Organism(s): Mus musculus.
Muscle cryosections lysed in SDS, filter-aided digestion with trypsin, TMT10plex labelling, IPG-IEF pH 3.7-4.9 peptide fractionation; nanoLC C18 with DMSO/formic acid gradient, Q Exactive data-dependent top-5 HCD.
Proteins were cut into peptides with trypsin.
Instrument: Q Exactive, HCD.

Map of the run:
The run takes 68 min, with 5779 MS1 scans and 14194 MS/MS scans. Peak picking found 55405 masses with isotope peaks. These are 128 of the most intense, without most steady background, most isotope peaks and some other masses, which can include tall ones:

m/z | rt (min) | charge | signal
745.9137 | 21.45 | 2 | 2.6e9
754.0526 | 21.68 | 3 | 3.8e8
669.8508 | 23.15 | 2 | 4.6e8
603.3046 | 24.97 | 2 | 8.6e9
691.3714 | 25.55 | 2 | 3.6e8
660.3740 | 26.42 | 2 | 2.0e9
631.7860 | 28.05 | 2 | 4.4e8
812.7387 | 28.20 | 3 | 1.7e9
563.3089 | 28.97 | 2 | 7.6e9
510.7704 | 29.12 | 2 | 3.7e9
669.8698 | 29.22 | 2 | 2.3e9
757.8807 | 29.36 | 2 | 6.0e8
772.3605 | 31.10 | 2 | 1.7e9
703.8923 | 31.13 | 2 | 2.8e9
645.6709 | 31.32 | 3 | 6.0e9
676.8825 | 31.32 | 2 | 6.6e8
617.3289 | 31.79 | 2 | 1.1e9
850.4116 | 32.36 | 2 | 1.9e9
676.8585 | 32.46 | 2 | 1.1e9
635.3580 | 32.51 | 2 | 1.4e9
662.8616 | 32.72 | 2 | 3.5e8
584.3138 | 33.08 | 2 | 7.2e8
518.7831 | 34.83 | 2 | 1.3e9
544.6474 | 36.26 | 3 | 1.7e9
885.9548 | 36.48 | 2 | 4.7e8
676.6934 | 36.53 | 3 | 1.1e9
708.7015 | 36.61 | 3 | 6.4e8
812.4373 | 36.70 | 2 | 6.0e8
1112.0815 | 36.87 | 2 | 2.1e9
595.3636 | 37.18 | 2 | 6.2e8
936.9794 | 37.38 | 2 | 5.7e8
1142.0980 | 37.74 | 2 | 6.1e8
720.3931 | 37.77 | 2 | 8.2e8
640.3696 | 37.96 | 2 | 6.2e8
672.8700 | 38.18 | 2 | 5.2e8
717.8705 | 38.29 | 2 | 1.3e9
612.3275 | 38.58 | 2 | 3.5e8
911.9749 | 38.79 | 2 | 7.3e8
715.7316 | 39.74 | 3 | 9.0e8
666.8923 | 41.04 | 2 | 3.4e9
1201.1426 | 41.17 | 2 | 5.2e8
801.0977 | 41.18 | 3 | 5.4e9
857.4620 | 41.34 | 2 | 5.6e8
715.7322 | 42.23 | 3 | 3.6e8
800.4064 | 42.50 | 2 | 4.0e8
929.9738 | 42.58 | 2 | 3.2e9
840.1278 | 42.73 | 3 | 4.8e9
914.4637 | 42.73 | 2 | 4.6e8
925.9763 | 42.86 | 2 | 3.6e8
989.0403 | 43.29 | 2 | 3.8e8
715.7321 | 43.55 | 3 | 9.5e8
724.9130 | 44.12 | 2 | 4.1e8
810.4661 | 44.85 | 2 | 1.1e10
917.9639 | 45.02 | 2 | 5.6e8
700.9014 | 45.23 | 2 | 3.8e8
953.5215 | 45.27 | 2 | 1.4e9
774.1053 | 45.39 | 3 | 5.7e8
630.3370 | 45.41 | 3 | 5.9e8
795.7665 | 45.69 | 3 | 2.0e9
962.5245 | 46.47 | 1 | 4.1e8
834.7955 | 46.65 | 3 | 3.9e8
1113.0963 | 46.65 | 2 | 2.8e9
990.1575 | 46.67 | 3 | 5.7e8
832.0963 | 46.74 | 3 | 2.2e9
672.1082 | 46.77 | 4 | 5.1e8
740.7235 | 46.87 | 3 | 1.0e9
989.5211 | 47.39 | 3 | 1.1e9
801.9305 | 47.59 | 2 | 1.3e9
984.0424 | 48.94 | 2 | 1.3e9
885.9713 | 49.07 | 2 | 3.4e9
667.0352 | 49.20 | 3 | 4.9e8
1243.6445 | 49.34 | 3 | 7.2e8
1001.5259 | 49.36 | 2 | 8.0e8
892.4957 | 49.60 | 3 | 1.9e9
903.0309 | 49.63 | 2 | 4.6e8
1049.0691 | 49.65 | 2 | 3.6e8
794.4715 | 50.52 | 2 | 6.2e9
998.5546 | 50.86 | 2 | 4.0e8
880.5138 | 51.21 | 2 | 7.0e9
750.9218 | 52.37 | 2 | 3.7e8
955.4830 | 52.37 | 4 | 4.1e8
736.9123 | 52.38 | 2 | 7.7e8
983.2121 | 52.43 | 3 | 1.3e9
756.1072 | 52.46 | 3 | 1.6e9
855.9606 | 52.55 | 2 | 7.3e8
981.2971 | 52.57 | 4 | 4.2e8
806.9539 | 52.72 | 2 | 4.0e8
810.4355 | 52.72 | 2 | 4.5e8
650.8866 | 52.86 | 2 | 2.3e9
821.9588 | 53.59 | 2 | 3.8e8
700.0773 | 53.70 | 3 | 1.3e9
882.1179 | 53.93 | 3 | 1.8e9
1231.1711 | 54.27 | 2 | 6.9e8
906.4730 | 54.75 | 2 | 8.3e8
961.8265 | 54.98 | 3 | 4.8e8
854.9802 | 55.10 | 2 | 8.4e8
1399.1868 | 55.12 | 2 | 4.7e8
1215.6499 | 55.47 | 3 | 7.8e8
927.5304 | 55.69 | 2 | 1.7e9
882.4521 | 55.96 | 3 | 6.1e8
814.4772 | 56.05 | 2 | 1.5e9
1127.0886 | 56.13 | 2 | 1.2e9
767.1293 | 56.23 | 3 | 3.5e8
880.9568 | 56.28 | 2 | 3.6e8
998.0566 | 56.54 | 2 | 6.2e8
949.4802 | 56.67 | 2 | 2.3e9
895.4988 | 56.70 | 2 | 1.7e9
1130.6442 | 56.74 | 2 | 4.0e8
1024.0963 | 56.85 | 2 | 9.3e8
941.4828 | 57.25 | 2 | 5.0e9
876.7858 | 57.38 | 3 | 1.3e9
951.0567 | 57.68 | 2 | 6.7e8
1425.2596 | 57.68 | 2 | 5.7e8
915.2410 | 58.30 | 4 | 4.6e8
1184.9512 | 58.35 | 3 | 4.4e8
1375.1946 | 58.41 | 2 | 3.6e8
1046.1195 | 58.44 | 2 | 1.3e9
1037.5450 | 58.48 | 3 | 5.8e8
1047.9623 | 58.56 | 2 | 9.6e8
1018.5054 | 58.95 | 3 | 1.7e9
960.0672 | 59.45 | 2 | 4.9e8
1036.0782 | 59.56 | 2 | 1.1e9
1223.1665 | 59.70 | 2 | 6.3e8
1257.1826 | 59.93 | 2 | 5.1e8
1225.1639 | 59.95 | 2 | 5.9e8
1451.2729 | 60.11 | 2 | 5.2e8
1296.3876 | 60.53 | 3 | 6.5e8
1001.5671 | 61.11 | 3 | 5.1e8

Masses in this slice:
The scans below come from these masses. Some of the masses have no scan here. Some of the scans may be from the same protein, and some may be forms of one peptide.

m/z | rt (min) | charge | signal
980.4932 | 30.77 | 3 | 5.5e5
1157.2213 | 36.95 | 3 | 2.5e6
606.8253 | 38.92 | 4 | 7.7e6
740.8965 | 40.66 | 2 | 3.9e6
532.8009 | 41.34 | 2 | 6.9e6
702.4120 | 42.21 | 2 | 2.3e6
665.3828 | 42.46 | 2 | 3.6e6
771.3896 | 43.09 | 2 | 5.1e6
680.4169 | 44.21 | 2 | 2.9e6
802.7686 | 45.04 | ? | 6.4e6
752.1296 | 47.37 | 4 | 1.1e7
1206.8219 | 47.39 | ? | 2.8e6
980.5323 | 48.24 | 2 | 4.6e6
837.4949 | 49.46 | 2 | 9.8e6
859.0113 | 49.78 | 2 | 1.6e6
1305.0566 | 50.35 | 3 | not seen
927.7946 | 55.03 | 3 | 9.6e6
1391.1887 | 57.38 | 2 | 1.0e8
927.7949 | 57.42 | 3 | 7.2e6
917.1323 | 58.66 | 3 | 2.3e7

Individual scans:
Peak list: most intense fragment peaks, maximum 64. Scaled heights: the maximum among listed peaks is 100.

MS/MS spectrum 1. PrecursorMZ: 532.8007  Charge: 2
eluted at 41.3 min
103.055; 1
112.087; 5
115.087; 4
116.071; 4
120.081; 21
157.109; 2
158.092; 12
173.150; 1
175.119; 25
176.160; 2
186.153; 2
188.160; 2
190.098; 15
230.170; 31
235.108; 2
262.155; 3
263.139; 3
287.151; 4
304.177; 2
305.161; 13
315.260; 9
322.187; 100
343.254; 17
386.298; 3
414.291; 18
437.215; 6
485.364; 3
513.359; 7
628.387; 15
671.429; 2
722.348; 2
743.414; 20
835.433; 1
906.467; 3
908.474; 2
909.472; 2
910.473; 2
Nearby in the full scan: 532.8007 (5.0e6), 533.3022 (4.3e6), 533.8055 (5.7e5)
Ion assignments: y1 +R = 175.12; y2 +F = 322.19; y3 +D = 437.22; y6 +AAE(me) = 722.35; b1 +(tmt)-L = 343.25; b2 +A = 414.29; b4 +AE(me) = 628.39; b5 +D = 743.41; y1-18 = 157.11; y1-17 = 158.09; y2-18 = 304.18; y2-17 = 305.16; a1 = 315.26; a2 = 386.30; R-17 immonium = 112.09; F immonium = 120.08; whole tag = 230.17
Matches:
1) (tmt)-LAAE(me)DFR (0.90)
From: Keratin, type I cytoskeletal 20 (Krt20, Q9D312) (or a close relative)

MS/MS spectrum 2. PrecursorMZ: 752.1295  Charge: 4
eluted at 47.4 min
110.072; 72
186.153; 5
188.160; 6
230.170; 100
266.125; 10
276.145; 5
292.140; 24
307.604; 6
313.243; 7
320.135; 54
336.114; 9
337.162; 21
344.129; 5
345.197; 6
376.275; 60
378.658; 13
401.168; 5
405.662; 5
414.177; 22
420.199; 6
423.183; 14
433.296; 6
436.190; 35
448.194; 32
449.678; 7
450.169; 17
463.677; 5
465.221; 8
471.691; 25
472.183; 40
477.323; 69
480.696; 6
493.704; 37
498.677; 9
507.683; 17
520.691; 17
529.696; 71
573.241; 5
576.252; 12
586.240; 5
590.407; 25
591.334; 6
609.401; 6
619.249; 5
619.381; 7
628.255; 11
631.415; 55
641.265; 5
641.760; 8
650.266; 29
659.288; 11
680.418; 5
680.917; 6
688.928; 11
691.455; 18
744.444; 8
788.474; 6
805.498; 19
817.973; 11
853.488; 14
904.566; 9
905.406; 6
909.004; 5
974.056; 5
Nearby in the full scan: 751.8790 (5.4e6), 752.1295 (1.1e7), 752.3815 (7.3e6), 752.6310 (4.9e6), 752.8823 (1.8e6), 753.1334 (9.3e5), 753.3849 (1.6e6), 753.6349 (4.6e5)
Ion assignments: no ion series assigned
Matches: no peptide assigned

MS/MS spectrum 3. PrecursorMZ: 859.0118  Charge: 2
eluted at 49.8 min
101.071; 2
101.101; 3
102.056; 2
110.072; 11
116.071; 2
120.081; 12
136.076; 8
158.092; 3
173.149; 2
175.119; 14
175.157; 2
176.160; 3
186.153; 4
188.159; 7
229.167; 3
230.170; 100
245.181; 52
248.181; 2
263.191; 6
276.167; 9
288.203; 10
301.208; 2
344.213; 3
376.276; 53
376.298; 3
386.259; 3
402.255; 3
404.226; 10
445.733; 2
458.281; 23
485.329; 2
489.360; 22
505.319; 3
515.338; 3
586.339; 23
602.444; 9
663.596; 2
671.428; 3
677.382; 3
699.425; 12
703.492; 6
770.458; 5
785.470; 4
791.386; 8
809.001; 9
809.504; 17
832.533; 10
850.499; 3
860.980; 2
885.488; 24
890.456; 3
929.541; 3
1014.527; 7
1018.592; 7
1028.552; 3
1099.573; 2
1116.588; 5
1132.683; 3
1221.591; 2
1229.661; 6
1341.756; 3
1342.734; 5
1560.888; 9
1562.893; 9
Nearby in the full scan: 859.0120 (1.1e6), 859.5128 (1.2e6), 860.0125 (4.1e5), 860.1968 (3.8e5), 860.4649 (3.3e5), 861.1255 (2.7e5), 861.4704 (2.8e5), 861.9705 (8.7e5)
Ion assignments: y1 +K(tmt) = 376.28; y2 +L = 489.36; y3 +L = 602.44; y4 +T = 703.49; y5 +E = 832.53; y7 +AD = 1018.59; b1 +(tmt)-K(succ) = 458.28; b2 +Q = 586.34; b3 +L = 699.43; b4 +A = 770.46; b5 +D = 885.49; b6 +E = 1014.53; b9 +TLL = 1341.76; a3 = 671.43; precursor-17(2+) = 850.50; Q immonium = 101.07; E immonium = 102.06; whole tag = 230.17
Matches:
1) (tmt)-K(succ)QLADETLLK(tmt) (0.90)
From: Lamin-B1 (Lmnb1, P14733)

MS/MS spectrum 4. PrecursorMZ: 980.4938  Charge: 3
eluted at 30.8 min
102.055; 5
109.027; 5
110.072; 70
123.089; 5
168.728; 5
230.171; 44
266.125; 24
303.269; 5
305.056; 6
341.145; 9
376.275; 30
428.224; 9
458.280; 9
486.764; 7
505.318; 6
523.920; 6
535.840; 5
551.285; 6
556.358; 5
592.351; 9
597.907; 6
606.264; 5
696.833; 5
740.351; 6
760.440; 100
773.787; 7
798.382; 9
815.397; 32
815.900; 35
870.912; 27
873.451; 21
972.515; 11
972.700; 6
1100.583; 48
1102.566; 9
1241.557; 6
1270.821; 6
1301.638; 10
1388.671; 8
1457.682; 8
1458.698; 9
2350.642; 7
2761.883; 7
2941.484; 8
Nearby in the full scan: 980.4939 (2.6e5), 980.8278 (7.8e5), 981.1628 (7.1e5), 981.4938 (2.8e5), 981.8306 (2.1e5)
Ion assignments: y1 +K(tmt) = 376.28; y2 +E = 505.32; y3 +S = 592.35; y5 +PA = 760.44; y8 +PQD = 1100.58; b1 +(tmt)-K(succ) = 458.28; b5 = 873.45; b6 +V = 972.52; b6(2+) = 486.76; b7(2+) +E = 551.29; b9 +AE = 1301.64; b10 +S = 1388.67; b13(2+) +SHQ = 870.91; b5-18(2+) = 428.22; b11-18 = 1457.68; internal HQ = 266.13; internal PQD = 341.15; E immonium = 102.06; H immonium = 110.07; whole tag = 230.17
Matches:
1) (tmt)-K(succ)QESAVEAESSHQVPQDPASEK(tmt) (0.90)
From: Transforming, acidic coiled-coil containing protein 2 (Tacc2, E9Q8T1)

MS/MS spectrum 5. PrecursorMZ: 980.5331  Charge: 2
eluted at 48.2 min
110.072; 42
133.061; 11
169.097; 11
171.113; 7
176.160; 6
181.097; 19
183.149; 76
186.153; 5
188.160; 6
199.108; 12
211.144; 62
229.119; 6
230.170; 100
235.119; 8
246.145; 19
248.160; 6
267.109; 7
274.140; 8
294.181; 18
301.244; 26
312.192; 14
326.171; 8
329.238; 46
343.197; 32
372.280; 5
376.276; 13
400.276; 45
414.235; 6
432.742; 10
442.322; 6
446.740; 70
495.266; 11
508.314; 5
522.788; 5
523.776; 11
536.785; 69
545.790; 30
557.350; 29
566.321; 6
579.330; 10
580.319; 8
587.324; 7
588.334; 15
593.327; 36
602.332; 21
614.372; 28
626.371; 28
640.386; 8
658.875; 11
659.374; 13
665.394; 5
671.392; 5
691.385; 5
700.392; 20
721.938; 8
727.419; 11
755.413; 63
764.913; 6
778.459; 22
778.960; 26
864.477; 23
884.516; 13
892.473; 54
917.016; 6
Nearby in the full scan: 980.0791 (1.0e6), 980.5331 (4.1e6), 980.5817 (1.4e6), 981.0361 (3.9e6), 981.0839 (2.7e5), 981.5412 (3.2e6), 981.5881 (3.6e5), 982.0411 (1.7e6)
Ion assignments: y1 +N = 133.06; y2 +L = 246.15; y3 +P = 343.20; y4 +A = 414.24; b1 +(tmt)-V = 329.24; b2 +A = 400.28; b4 +PE = 626.37; b5 +E = 755.41; b6 +H = 892.47; b8(2+) +PT = 545.79; b9(2+) +L = 602.33; b10(2+) +L = 658.88; y2-17 = 229.12; y3-17 = 326.17; b8-18(2+) = 536.79; b9-18(2+) = 593.33; b11-18(2+) = 700.39; b12-18(2+) = 764.91; a1 = 301.24; a2 = 372.28; a5 = 727.42; a6 = 864.48; internal AP = 169.10; internal PT-28 = 171.11; internal PT-18 = 181.10; internal PL-28 = 183.15; internal PT = 199.11; internal PL = 211.14; internal HP = 235.12; internal EH = 267.11; internal PTL-18 = 294.18; internal PTL = 312.19; H immonium = 110.07; whole tag = 230.17; b10(2+)+i = 659.37
Matches:
1) (tmt)-VAPEEHPTLLTEAPLN (0.99)
From: Actin, alpha skeletal muscle (Acta1, P68134) (or a close relative)

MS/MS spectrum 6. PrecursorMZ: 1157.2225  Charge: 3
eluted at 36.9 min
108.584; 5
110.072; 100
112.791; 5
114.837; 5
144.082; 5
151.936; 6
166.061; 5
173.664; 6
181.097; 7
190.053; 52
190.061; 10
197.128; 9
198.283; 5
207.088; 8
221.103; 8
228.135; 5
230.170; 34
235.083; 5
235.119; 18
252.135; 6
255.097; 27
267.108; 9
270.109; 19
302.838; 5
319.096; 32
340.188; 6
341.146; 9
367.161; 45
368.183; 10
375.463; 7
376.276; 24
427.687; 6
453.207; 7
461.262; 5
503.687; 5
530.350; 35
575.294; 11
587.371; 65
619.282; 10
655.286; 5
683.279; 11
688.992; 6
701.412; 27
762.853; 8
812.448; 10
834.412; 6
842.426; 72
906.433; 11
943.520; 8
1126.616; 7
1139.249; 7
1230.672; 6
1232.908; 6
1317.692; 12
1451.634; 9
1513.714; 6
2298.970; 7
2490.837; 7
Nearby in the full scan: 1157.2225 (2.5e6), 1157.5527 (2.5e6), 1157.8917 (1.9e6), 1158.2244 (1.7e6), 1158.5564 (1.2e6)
Ion assignments: y1 +K(tmt) = 376.28; y3 +PG = 530.35; y4 +G = 587.37; y5 +N = 701.41; y7 +NQ = 943.52; y10 +SSL = 1230.67; y11 +S = 1317.69; y15(2+) = 842.43; b1 +(ac)-M(ox) = 190.05; b2 +E = 319.10; b5 +INH = 683.28; b12 = 1451.63; y6-17 = 812.45; y9-17 = 1126.62; b2-64 = 255.10; b3-64 = 368.18; b5-64 = 619.28; a5 = 655.29; internal IN = 228.14; internal HP = 235.12; internal PPG = 252.14; internal EH = 267.11; internal PGD = 270.11; internal PDQ = 341.15; internal PPGD = 367.16; internal SVEH = 453.21; H immonium = 110.07; whole tag = 230.17
Matches:
1) (ac)-M(ox)EINHPDQLSVEHPTPPGDSSSLNQNGPGK(tmt) (0.90)
From: Beta-taxilin (Txlnb, Q8VBT1)

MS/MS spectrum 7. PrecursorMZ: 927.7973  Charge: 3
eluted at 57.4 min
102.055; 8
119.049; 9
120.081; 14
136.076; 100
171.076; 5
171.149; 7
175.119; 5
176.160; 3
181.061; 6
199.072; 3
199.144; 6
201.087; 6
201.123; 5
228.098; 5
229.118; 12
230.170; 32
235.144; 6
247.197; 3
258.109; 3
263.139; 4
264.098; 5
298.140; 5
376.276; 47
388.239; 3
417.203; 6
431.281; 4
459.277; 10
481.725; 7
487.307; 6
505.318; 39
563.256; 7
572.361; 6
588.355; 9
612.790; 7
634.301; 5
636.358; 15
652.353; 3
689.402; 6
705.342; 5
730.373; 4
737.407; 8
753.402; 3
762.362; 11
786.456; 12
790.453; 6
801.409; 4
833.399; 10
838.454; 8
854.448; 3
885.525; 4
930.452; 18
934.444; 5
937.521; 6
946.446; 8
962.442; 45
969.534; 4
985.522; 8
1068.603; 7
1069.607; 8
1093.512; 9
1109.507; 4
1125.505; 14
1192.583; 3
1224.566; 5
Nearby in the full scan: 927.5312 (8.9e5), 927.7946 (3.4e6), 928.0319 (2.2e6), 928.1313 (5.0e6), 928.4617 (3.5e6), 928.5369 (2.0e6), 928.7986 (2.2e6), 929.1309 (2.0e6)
Ion assignments: y1 +K(tmt) = 376.28; y2 +E = 505.32; y3 +M = 636.36; y4 +T = 737.41; y5 +T = 838.45; y6 +F = 985.52; b3 +(tmt)-W(diox)GE = 634.30; b4 +A = 705.34; b5 +G = 762.36; b6 +A = 833.40; b7 +E = 962.44; b8 +Y = 1125.51; b9 +V = 1224.57; y2-18 = 487.31; a7 = 934.44; internal VV-28 = 171.15; internal VV = 199.14; internal EA = 201.09; internal VE-28 = 201.12; internal VE = 229.12; internal YV-28 = 235.14; internal GEA = 258.11; internal YV = 263.14; E immonium = 102.06; F immonium = 120.08; Y immonium = 136.08; whole tag = 230.17
Matches:
1) (tmt)-W(diox)GEAGAEYVVESTGVFTTMEK(tmt) (0.85)
From: Glyceraldehyde-3-phosphate dehydrogenase (Gapdh, P16858)

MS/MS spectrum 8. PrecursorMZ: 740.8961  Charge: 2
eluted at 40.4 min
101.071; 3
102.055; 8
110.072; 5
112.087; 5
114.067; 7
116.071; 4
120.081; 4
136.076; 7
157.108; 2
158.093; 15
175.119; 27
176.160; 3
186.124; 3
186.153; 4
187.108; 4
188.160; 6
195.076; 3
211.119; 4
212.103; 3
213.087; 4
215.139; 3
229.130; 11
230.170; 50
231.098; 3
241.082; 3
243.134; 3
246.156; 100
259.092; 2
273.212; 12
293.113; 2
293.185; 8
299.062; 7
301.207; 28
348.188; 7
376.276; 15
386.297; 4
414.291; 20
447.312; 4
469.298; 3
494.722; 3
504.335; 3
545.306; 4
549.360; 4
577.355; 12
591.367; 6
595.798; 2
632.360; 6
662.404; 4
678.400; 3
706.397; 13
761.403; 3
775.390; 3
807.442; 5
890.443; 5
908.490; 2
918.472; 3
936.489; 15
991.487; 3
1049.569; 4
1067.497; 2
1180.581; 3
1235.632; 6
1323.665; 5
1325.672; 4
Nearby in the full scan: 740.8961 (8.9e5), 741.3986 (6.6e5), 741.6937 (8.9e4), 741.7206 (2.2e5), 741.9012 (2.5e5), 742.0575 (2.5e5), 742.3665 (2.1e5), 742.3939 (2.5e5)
Ion assignments: y1 +R = 175.12; y2 +A = 246.16; y5 +LAD = 545.31; y7 +TE = 775.39; y9 +YE = 1067.50; y10 +L = 1180.58; b1 +(tmt)-A = 301.21; b2 +L = 414.29; b3 +Y = 577.36; b4 +E = 706.40; b5 +T = 807.44; b6 +E = 936.49; b7 +L = 1049.57; b9 +AD = 1235.63; y1-18 = 157.11; y1-17 = 158.09; y2-17 = 229.13; b6-18 = 918.47; a1 = 273.21; a2 = 386.30; a3 = 549.36; a4 = 678.40; a6 = 908.49; internal ET-18 = 213.09; internal EL-28 = 215.14; internal ET = 231.10; internal EL = 243.13; internal YE = 293.11; E immonium = 102.06; R-17 immonium = 112.09; Y immonium = 136.08; whole tag = 230.17
Matches:
1) (tmt)-ALYETELADAR (0.99)
From: Lamin-B1 (Lmnb1, P14733)

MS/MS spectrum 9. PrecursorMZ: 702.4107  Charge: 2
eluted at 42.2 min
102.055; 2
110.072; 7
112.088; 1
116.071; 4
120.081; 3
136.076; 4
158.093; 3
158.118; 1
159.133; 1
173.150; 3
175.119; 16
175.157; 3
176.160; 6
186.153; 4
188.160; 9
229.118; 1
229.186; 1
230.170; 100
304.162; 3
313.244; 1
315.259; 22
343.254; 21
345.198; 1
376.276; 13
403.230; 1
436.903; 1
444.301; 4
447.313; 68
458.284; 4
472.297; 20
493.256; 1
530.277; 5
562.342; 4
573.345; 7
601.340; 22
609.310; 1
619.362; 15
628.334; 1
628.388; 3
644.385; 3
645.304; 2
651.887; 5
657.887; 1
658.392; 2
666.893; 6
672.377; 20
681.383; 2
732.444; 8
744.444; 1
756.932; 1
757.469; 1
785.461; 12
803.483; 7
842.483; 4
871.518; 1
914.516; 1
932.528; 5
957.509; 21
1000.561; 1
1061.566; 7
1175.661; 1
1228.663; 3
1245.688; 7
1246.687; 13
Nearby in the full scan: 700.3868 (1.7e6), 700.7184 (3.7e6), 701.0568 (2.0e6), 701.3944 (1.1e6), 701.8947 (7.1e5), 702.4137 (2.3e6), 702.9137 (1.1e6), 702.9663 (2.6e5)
Ion assignments: y2 +K(tmt)A = 447.31; y3 +D = 562.34; y4 +G = 619.36; y5 +L = 732.44; y6 +A = 803.48; y7 +E = 932.53; y8 +E = 1061.57; b1 +(tmt)-I = 343.25; b2 +E = 472.30; b3 +E = 601.34; b4 +A = 672.38; b5 +L = 785.46; b6 +G = 842.48; b7 +D = 957.51; b8(2+) +K(tmt) = 657.89; y7-18 = 914.52; a1 = 315.26; a2 = 444.30; a3 = 573.35; a4 = 644.39; a5 = 757.47; E immonium = 102.06; whole tag = 230.17
Matches:
1) (tmt)-IEEALGDK(tmt)A (0.99)
From: Beta-enolase (Eno3, P21550)

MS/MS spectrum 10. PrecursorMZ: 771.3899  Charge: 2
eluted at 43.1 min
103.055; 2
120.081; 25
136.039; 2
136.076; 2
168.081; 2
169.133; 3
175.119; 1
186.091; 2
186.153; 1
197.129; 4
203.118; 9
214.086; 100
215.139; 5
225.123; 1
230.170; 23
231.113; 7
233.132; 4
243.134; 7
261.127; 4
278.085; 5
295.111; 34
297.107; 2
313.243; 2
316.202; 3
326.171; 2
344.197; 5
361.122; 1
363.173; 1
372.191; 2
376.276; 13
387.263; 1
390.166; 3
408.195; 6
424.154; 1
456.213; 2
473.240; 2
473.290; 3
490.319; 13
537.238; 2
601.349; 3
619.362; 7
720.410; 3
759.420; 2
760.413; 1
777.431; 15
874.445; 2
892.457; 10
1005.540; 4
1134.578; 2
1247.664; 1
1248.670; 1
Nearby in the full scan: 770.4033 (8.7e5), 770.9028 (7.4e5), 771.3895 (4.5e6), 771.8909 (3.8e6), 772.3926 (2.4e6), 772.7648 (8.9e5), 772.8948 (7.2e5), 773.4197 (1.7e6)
Ion assignments: y1 +K(tmt) = 376.28; y2 +N = 490.32; y3 +E = 619.36; y4 +T = 720.41; y5 +G = 777.43; y6 +D = 892.46; y7 +L = 1005.54; y8 +E = 1134.58; y9 +I = 1247.66; b2 +FM(ox) = 295.11; b3 +I = 408.20; b4 +E = 537.24; y2-17 = 473.29; y3-18 = 601.35; y5-18 = 759.42; y6-18 = 874.45; b2-64 = 231.11; b3-64 = 344.20; b4-64 = 473.24; internal IE-28 = 215.14; internal IE-18 = 225.12; internal M(ox)I-28 = 233.13; internal IE = 243.13; internal M(ox)I = 261.13; internal M(ox)IE = 390.17; F immonium = 120.08; whole tag = 230.17; y9+i = 1248.67
Matches:
1) FM(ox)IELDGTENK(tmt) (0.99)
From: Beta-enolase (Eno3, P21550)

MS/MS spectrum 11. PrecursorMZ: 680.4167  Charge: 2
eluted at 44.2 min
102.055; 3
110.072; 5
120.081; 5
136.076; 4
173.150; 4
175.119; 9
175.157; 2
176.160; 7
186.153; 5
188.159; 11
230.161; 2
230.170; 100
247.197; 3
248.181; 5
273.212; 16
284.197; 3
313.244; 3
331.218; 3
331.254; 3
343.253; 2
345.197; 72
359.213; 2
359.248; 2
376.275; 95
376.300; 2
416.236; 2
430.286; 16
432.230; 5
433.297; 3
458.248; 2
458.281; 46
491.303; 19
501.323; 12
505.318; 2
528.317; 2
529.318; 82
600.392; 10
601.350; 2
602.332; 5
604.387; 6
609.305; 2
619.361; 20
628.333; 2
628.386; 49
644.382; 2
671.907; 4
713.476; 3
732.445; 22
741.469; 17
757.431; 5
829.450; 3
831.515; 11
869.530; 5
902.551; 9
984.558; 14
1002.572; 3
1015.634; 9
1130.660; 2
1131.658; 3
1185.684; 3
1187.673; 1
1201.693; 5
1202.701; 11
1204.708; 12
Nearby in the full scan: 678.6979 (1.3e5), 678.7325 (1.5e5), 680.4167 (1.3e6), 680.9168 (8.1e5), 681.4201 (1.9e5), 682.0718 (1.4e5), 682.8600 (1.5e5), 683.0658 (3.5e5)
Ion assignments: y1 +K(tmt) = 376.28; y2 +D = 491.30; y3 +Q = 619.36; y4 +L = 732.45; y5 +V = 831.52; y6 +A = 902.55; y7 +L = 1015.63; b1 +(tmt)-D = 345.20; b2 +L = 458.28; b3 +A = 529.32; b4 +V = 628.39; b5 +L = 741.47; b6 +Q = 869.53; b7 +D = 984.56; y1-17 = 359.25; y3-18 = 601.35; y3-17 = 602.33; a2 = 430.29; a3 = 501.32; a4 = 600.39; a5 = 713.48; precursor-17(2+) = 671.91; internal LAV = 284.20; whole tag = 230.17
Matches:
1) (tmt)-DLAVLQDK(tmt) (0.99)
From: Disabled homolog 2-interacting protein (Dab2ip, Q3UHC7)

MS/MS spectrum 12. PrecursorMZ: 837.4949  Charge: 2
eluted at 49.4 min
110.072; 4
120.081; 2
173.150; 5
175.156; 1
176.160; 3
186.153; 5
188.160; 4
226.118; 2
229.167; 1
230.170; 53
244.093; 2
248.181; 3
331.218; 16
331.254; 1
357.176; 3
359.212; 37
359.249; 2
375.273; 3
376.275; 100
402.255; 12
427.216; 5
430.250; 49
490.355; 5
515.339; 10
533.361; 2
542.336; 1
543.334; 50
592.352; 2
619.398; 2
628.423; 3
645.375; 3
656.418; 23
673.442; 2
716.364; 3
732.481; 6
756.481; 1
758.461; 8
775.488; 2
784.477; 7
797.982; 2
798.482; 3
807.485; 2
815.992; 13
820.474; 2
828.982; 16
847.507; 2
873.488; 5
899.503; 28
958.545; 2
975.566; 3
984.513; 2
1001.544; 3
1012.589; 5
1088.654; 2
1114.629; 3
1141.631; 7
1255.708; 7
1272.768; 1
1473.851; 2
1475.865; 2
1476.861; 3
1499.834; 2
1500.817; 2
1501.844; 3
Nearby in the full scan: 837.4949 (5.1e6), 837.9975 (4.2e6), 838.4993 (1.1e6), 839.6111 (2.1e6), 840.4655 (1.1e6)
Ion assignments: y1 +K(tmt) = 376.28; y2 +R(cit) = 533.36; y4 +LE = 775.49; b1 +(tmt)-E = 359.21; b2 +A = 430.25; b3 +L = 543.33; b4 +I = 656.42; b5 +Q = 784.48; b6 +D = 899.50; b7 +L = 1012.59; b8 +E = 1141.63; y1-17 = 359.25; y3-17 = 645.38; y4-17 = 758.46; y5-17 = 873.49; y6-17 = 1001.54; y7-17 = 1114.63; a1 = 331.22; a2 = 402.26; a3 = 515.34; a4 = 628.42; a5 = 756.48; precursor-17(2+) = 828.98; internal QD = 244.09; internal IQD = 357.18; whole tag = 230.17
Matches:
1) (tmt)-EALIQDLER(cit)K(tmt) (0.90)
From: Myotilin (Myot, Q9JIF9)

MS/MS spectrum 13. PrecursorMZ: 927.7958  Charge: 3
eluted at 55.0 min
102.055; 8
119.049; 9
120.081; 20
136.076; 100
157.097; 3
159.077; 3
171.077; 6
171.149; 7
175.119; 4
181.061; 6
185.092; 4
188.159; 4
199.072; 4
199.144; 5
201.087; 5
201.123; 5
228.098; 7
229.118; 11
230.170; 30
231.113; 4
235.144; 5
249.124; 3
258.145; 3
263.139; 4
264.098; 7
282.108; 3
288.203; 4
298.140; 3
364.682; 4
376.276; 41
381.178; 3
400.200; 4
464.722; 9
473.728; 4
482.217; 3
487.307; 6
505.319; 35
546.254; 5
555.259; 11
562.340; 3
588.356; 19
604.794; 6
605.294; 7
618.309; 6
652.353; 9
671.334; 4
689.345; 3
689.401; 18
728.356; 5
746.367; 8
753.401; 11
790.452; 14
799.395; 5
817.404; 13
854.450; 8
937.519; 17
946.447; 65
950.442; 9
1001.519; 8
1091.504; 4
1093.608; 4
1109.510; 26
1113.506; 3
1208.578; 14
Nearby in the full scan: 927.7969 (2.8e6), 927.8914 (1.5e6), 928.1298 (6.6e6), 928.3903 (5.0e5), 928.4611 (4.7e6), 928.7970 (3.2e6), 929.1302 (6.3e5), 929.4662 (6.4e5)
Ion assignments: y1 +K(tmt) = 376.28; y2 +E = 505.32; y3 +M(ox) = 652.35; y4 +T = 753.40; y5 +T = 854.45; y6 +F = 1001.52; b3 +(tmt)-W(ox)GE = 618.31; b4 +A = 689.35; b5 +G = 746.37; b6 +A = 817.40; b7 +E = 946.45; b8 +Y = 1109.51; b9 +V = 1208.58; y2-18 = 487.31; y3-64 = 588.36; y4-64 = 689.40; y5-64 = 790.45; y6-64 = 937.52; y8-64 = 1093.61; b4-18 = 671.33; b5-18 = 728.36; b6-18 = 799.40; b8-18 = 1091.50; internal GV = 157.10; internal TG = 159.08; internal VV-28 = 171.15; internal VV = 199.14; internal EA = 201.09; internal VE-28 = 201.12; internal VE = 229.12; internal FT-18 = 231.11; internal YV-28 = 235.14; internal FT = 249.12; internal TGV = 258.15; internal YV = 263.14; E immonium = 102.06; F immonium = 120.08; Y immonium = 136.08; whole tag = 230.17
Matches:
1) (tmt)-W(ox)GEAGAEYVVESTGVFTTM(ox)EK(tmt) (0.70)
From: Glyceraldehyde-3-phosphate dehydrogenase (Gapdh, P16858), if the peptide is right

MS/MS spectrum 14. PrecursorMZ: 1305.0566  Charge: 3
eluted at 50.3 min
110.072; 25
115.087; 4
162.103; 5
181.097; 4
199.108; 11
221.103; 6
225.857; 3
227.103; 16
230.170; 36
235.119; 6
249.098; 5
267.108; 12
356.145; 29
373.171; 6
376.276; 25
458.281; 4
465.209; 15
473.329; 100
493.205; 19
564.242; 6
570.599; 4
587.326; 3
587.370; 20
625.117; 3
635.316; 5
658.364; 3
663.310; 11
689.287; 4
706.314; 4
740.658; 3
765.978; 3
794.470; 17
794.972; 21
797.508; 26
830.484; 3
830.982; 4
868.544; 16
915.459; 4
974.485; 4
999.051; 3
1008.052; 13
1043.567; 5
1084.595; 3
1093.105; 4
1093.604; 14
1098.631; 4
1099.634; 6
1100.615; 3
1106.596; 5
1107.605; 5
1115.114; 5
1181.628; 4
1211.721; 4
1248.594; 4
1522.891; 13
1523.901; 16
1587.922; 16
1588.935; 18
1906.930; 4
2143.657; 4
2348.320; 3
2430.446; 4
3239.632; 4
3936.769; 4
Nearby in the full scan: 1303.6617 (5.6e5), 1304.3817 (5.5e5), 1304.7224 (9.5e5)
Ion assignments: y1 +K(tmt) = 376.28; y2 +P = 473.33; y3 +N = 587.37; y5 +PL = 797.51; y6 +A = 868.54; y8 +TE = 1098.63; y9 +L = 1211.72; y12 +PTL = 1522.89; y13(2+) +H = 830.48; y16(2+) +PEE = 1008.05; y17(2+) +A = 1043.57; y18(2+) +V = 1093.11; y16-18(2+) = 999.05; y18-17(2+) = 1084.60; internal PEE = 356.15; internal EHPT = 465.21; internal PEEH = 493.21; H immonium = 110.07; whole tag = 230.17; y13(2+)+i = 830.98; y18(2+)+i = 1093.60; y8+i = 1099.63; y12+i = 1523.90
Matches:
1) (tmt)-IWHHTFYNELRVAPEEHPTLLTEAPLNPK(tmt) with an M+2 precursor (0.55)
2) (tmt)-IWHHSFYNELRVALEEHPTLLTEAPLNPK(tmt) (0.30)
More than one sequence is compatible with the scan.
From: Actin, alpha skeletal muscle (Acta1, P68134) (or a close relative), if the peptide is right

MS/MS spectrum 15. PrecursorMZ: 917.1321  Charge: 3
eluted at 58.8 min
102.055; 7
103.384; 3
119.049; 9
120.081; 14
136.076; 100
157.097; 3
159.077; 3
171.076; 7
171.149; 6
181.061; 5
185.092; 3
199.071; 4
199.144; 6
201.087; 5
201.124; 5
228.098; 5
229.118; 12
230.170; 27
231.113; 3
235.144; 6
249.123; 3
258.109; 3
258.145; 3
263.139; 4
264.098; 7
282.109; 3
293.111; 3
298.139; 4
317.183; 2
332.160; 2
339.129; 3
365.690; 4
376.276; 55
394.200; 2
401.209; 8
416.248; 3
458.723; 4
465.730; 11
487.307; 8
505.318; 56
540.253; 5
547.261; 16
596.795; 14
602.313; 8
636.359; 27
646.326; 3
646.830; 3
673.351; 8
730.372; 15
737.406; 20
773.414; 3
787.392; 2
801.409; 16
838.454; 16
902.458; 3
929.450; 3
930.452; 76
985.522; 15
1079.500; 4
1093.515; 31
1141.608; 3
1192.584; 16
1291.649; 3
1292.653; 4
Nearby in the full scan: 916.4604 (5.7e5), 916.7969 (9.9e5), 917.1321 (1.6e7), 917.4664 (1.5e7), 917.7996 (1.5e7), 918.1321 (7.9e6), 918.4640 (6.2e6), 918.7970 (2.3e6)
Compared with scan 7, the neutral mass is about 32.00 Da lighter. The peaks in common include scan 7's y1, y2, y3, y4, y5 and y6. Shifted by that mass: scan 7's b3 to 602.31, b4 to 673.35, b5 to 730.37, b6 to 801.41, b7 to 930.45.
Ion assignments: y1 +K(tmt) = 376.28; y2 +E = 505.32; y3 +M = 636.36; y4 +T = 737.41; y5 +T = 838.45; y6 +F = 985.52; y8 +GV = 1141.61; b1 +(tmt)-W = 416.25; b3 +GE = 602.31; b4 +A = 673.35; b5 +G = 730.37; b6 +A = 801.41; b7 +E = 930.45; b8 +Y = 1093.52; b9 +V = 1192.58; b10 +V = 1291.65; y2-18 = 487.31; a6 = 773.41; a7 = 902.46; internal GV = 157.10; internal TG = 159.08; internal VV-28 = 171.15; internal VV = 199.14; internal EA = 201.09; internal VE-28 = 201.12; internal VE = 229.12; internal FT-18 = 231.11; internal YV-28 = 235.14; internal FT = 249.12; internal GEA = 258.11; internal TGV = 258.15; internal YV = 263.14; internal EY = 293.11; E immonium = 102.06; F immonium = 120.08; Y immonium = 136.08; whole tag = 230.17; b10+i = 1292.65
Matches:
1) (tmt)-WGEAGAEYVVESTGVFTTMEK(tmt) (0.99)
From: Glyceraldehyde-3-phosphate dehydrogenase (Gapdh, P16858)

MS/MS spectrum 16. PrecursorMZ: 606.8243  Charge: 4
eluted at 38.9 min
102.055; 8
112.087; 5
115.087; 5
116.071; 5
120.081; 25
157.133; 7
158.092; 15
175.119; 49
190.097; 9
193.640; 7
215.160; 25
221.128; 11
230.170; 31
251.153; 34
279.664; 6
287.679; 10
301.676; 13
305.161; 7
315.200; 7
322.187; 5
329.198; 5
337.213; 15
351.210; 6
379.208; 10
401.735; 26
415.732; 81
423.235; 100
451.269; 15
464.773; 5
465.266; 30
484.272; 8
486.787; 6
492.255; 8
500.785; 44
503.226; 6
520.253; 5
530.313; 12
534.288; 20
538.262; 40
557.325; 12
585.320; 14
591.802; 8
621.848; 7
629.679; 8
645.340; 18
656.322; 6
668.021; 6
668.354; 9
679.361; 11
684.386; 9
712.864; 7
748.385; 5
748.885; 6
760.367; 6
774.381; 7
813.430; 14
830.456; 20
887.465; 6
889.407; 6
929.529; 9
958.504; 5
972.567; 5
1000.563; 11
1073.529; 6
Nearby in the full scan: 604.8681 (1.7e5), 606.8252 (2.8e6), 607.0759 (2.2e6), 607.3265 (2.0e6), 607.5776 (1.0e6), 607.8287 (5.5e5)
Ion assignments: y1 +R = 175.12; y2 +F = 322.19; y3 +T = 423.24; y4 +N(deam) = 538.26; y7(2+) +K(tmt)GD = 534.29; y8(2+) +D = 591.80; y9(2+) +E = 656.32; y10(2+) +L = 712.86; y11(2+) +A = 748.39; b1(2+) +(tmt)-R = 193.64; b2(2+) +D = 251.15; b3(2+) +T = 301.68; b4(2+) +V = 351.21; b5 +E = 830.46; b5(2+) = 415.73; b6 +V = 929.53; b6(2+) = 465.27; b7 +A = 1000.56; b7(2+) = 500.79; b8(2+) +L = 557.33; b9(2+) +E = 621.85; b10(2+) +D = 679.36; b13(3+) +K(tmt)GD = 629.68; b14(3+) +N(deam) = 668.02; y1-17 = 158.09; y2-17 = 305.16; y4-18 = 520.25; b2-17 = 484.27; b3-17 = 585.32; b4-17 = 684.39; b5-17 = 813.43; a7 = 972.57; internal DK(tmt)G = 530.31; internal DK(tmt)GD = 645.34; E immonium = 102.06; R-17 immonium = 112.09; F immonium = 120.08; whole tag = 230.17; b14(3+)+i = 668.35; y11(2+)+i = 748.89
Matches:
1) (tmt)-RDTVEVALEDK(tmt)GDN(deam)TFR (0.99)
From: Filamin-C (Flnc, Q8VHX6)

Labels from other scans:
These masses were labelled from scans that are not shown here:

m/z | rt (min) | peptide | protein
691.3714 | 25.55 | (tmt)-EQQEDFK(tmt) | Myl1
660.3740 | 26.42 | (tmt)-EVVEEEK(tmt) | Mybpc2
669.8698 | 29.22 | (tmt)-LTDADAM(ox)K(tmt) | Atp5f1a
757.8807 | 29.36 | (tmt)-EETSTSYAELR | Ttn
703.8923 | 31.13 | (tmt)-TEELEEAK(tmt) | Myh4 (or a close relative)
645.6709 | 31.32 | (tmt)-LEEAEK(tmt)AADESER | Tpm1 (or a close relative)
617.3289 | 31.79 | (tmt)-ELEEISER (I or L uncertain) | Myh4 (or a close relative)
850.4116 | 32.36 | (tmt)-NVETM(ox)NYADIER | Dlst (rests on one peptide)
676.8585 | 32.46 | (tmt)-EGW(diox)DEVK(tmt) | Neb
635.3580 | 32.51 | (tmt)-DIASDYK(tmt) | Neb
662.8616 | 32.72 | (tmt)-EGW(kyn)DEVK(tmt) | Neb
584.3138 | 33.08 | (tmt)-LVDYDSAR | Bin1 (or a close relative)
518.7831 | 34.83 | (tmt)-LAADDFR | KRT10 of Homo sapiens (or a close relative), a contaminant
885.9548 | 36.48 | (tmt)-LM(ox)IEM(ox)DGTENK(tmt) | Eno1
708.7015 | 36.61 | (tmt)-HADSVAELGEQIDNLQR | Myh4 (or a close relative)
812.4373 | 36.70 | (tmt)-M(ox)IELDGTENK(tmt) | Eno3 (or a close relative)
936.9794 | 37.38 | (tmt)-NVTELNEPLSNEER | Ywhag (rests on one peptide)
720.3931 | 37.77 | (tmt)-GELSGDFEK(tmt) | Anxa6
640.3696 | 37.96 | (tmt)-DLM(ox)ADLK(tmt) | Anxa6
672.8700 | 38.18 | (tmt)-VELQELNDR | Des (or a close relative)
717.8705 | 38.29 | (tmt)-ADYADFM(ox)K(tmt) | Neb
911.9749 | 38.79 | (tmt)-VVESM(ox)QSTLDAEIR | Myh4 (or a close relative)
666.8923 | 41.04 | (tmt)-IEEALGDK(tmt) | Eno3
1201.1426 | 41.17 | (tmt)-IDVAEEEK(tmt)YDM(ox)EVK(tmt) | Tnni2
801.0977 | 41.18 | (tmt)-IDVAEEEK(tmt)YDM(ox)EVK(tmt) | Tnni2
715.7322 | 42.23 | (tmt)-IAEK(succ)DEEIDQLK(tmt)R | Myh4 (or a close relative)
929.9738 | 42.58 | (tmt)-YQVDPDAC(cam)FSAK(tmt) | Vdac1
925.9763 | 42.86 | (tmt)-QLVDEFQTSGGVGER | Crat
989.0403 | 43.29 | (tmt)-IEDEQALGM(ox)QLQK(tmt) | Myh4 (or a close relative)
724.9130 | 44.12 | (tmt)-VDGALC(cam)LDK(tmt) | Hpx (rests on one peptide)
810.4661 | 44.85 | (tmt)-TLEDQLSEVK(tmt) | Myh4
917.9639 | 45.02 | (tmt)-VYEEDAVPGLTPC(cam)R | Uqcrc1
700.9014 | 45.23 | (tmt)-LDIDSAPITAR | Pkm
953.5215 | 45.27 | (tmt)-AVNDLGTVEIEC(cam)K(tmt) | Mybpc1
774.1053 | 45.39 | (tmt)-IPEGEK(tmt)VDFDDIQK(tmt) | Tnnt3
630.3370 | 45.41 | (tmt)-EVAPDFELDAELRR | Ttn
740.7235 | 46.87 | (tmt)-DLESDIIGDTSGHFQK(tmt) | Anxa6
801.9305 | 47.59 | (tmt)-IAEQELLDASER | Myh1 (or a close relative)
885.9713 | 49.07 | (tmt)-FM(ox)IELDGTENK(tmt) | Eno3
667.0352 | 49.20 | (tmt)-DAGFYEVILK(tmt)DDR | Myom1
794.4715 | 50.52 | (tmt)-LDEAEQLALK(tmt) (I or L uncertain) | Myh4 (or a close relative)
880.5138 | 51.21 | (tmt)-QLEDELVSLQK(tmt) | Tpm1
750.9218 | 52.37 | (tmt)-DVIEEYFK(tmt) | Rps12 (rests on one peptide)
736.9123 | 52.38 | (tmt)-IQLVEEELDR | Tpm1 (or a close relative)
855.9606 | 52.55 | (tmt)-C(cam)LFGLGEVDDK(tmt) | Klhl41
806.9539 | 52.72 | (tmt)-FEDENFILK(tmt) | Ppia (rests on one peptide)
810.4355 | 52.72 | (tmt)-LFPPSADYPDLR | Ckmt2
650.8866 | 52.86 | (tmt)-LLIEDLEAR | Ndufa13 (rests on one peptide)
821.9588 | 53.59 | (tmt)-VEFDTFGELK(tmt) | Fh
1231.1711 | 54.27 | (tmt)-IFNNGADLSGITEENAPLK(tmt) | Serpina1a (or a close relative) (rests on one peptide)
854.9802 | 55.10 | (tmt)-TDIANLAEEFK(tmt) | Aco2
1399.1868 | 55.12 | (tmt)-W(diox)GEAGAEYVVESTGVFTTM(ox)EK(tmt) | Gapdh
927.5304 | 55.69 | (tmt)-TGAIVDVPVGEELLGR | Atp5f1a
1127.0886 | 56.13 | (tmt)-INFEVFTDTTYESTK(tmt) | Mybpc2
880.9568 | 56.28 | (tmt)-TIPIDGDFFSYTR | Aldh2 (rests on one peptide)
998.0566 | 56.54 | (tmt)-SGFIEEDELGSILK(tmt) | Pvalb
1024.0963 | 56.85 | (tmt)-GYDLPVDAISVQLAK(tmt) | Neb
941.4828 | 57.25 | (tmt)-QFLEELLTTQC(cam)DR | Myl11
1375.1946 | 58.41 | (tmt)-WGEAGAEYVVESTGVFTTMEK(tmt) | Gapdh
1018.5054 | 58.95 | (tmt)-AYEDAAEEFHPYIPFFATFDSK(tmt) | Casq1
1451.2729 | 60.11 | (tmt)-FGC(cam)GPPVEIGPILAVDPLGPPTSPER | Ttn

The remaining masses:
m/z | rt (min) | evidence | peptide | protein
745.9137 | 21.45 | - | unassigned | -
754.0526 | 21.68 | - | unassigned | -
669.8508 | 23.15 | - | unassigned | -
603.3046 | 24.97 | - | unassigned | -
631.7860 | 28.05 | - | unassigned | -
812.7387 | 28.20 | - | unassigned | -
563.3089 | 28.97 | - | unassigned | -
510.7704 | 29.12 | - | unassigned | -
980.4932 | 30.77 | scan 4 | (tmt)-K(succ)QESAVEAESSHQVPQDPASEK(tmt) | Tacc2
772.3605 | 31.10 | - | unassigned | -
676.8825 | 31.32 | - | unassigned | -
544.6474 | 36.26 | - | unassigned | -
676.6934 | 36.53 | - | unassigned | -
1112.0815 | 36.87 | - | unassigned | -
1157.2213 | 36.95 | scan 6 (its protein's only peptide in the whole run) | (ac)-M(ox)EINHPDQLSVEHPTPPGDSSSLNQNGPGK(tmt) | Txlnb (rests on one peptide)
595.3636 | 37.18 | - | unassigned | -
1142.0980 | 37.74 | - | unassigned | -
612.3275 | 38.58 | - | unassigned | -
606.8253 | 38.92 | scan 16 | (tmt)-RDTVEVALEDK(tmt)GDN(deam)TFR | Flnc
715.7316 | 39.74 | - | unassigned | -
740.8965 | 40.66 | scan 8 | (tmt)-ALYETELADAR | Lmnb1
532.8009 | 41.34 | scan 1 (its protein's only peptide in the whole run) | (tmt)-LAAE(me)DFR | Krt20 (or a close relative) (rests on one peptide)
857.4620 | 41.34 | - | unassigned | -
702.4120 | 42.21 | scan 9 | (tmt)-IEEALGDK(tmt)A | Eno3
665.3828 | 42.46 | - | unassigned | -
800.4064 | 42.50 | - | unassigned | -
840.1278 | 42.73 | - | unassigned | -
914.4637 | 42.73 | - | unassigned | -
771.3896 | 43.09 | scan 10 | FM(ox)IELDGTENK(tmt) | Eno3
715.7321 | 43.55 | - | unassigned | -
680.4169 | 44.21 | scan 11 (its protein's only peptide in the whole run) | (tmt)-DLAVLQDK(tmt) | Dab2ip (rests on one peptide)
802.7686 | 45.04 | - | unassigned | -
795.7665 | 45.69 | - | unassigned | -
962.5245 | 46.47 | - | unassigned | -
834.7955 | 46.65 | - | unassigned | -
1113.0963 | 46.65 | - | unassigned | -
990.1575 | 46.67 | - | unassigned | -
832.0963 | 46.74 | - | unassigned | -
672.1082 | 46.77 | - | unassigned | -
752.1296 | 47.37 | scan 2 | unassigned | -
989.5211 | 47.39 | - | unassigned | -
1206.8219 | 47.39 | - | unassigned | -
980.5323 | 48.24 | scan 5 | (tmt)-VAPEEHPTLLTEAPLN | Acta1 (or a close relative)
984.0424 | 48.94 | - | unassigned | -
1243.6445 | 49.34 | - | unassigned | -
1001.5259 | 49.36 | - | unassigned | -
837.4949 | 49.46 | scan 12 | (tmt)-EALIQDLER(cit)K(tmt) | Myot
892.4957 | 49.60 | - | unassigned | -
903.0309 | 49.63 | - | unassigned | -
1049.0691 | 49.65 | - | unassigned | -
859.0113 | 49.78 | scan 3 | (tmt)-K(succ)QLADETLLK(tmt) | Lmnb1
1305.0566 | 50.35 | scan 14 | (tmt)-IWHHTFYNELRVAPEEHPTLLTEAPLNPK(tmt) with an M+2 precursor (uncertain) | Acta1 (or a close relative), if the peptide is right
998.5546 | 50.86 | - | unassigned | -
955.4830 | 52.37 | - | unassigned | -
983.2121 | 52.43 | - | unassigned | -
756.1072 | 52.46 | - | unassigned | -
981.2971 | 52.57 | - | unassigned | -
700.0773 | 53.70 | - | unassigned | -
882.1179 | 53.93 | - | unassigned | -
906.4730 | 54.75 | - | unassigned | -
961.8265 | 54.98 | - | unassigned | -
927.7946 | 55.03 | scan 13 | (tmt)-W(ox)GEAGAEYVVESTGVFTTM(ox)EK(tmt) (uncertain) | Gapdh, if the peptide is right
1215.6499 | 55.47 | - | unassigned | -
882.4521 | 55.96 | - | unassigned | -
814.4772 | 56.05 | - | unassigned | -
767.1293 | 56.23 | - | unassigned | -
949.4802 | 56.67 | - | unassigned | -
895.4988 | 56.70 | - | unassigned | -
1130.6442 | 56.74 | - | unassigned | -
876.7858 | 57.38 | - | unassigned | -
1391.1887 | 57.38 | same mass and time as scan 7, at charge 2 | (tmt)-W(diox)GEAGAEYVVESTGVFTTMEK(tmt) | Gapdh
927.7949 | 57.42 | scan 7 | (tmt)-W(diox)GEAGAEYVVESTGVFTTMEK(tmt) | Gapdh
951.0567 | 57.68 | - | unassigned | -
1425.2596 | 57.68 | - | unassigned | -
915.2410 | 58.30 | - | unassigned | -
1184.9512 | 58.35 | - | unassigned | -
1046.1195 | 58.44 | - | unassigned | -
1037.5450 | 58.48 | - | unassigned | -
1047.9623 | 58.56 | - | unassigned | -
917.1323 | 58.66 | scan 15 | (tmt)-WGEAGAEYVVESTGVFTTMEK(tmt) | Gapdh
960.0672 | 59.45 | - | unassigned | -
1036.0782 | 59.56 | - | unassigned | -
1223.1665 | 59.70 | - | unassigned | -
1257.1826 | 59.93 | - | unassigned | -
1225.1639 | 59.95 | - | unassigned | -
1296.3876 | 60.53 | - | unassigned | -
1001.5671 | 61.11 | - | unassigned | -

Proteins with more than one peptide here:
- Scans 3 and 8: 2 peptides of Lamin-B1 (Lmnb1, P14733). These scans cover residues 81-91 and 183-192 of its 588 residues.
- Scans 9 and 10: 2 peptides of Beta-enolase (Eno3, P21550). These scans cover residues 93-103 and 413-421 of its 434 residues.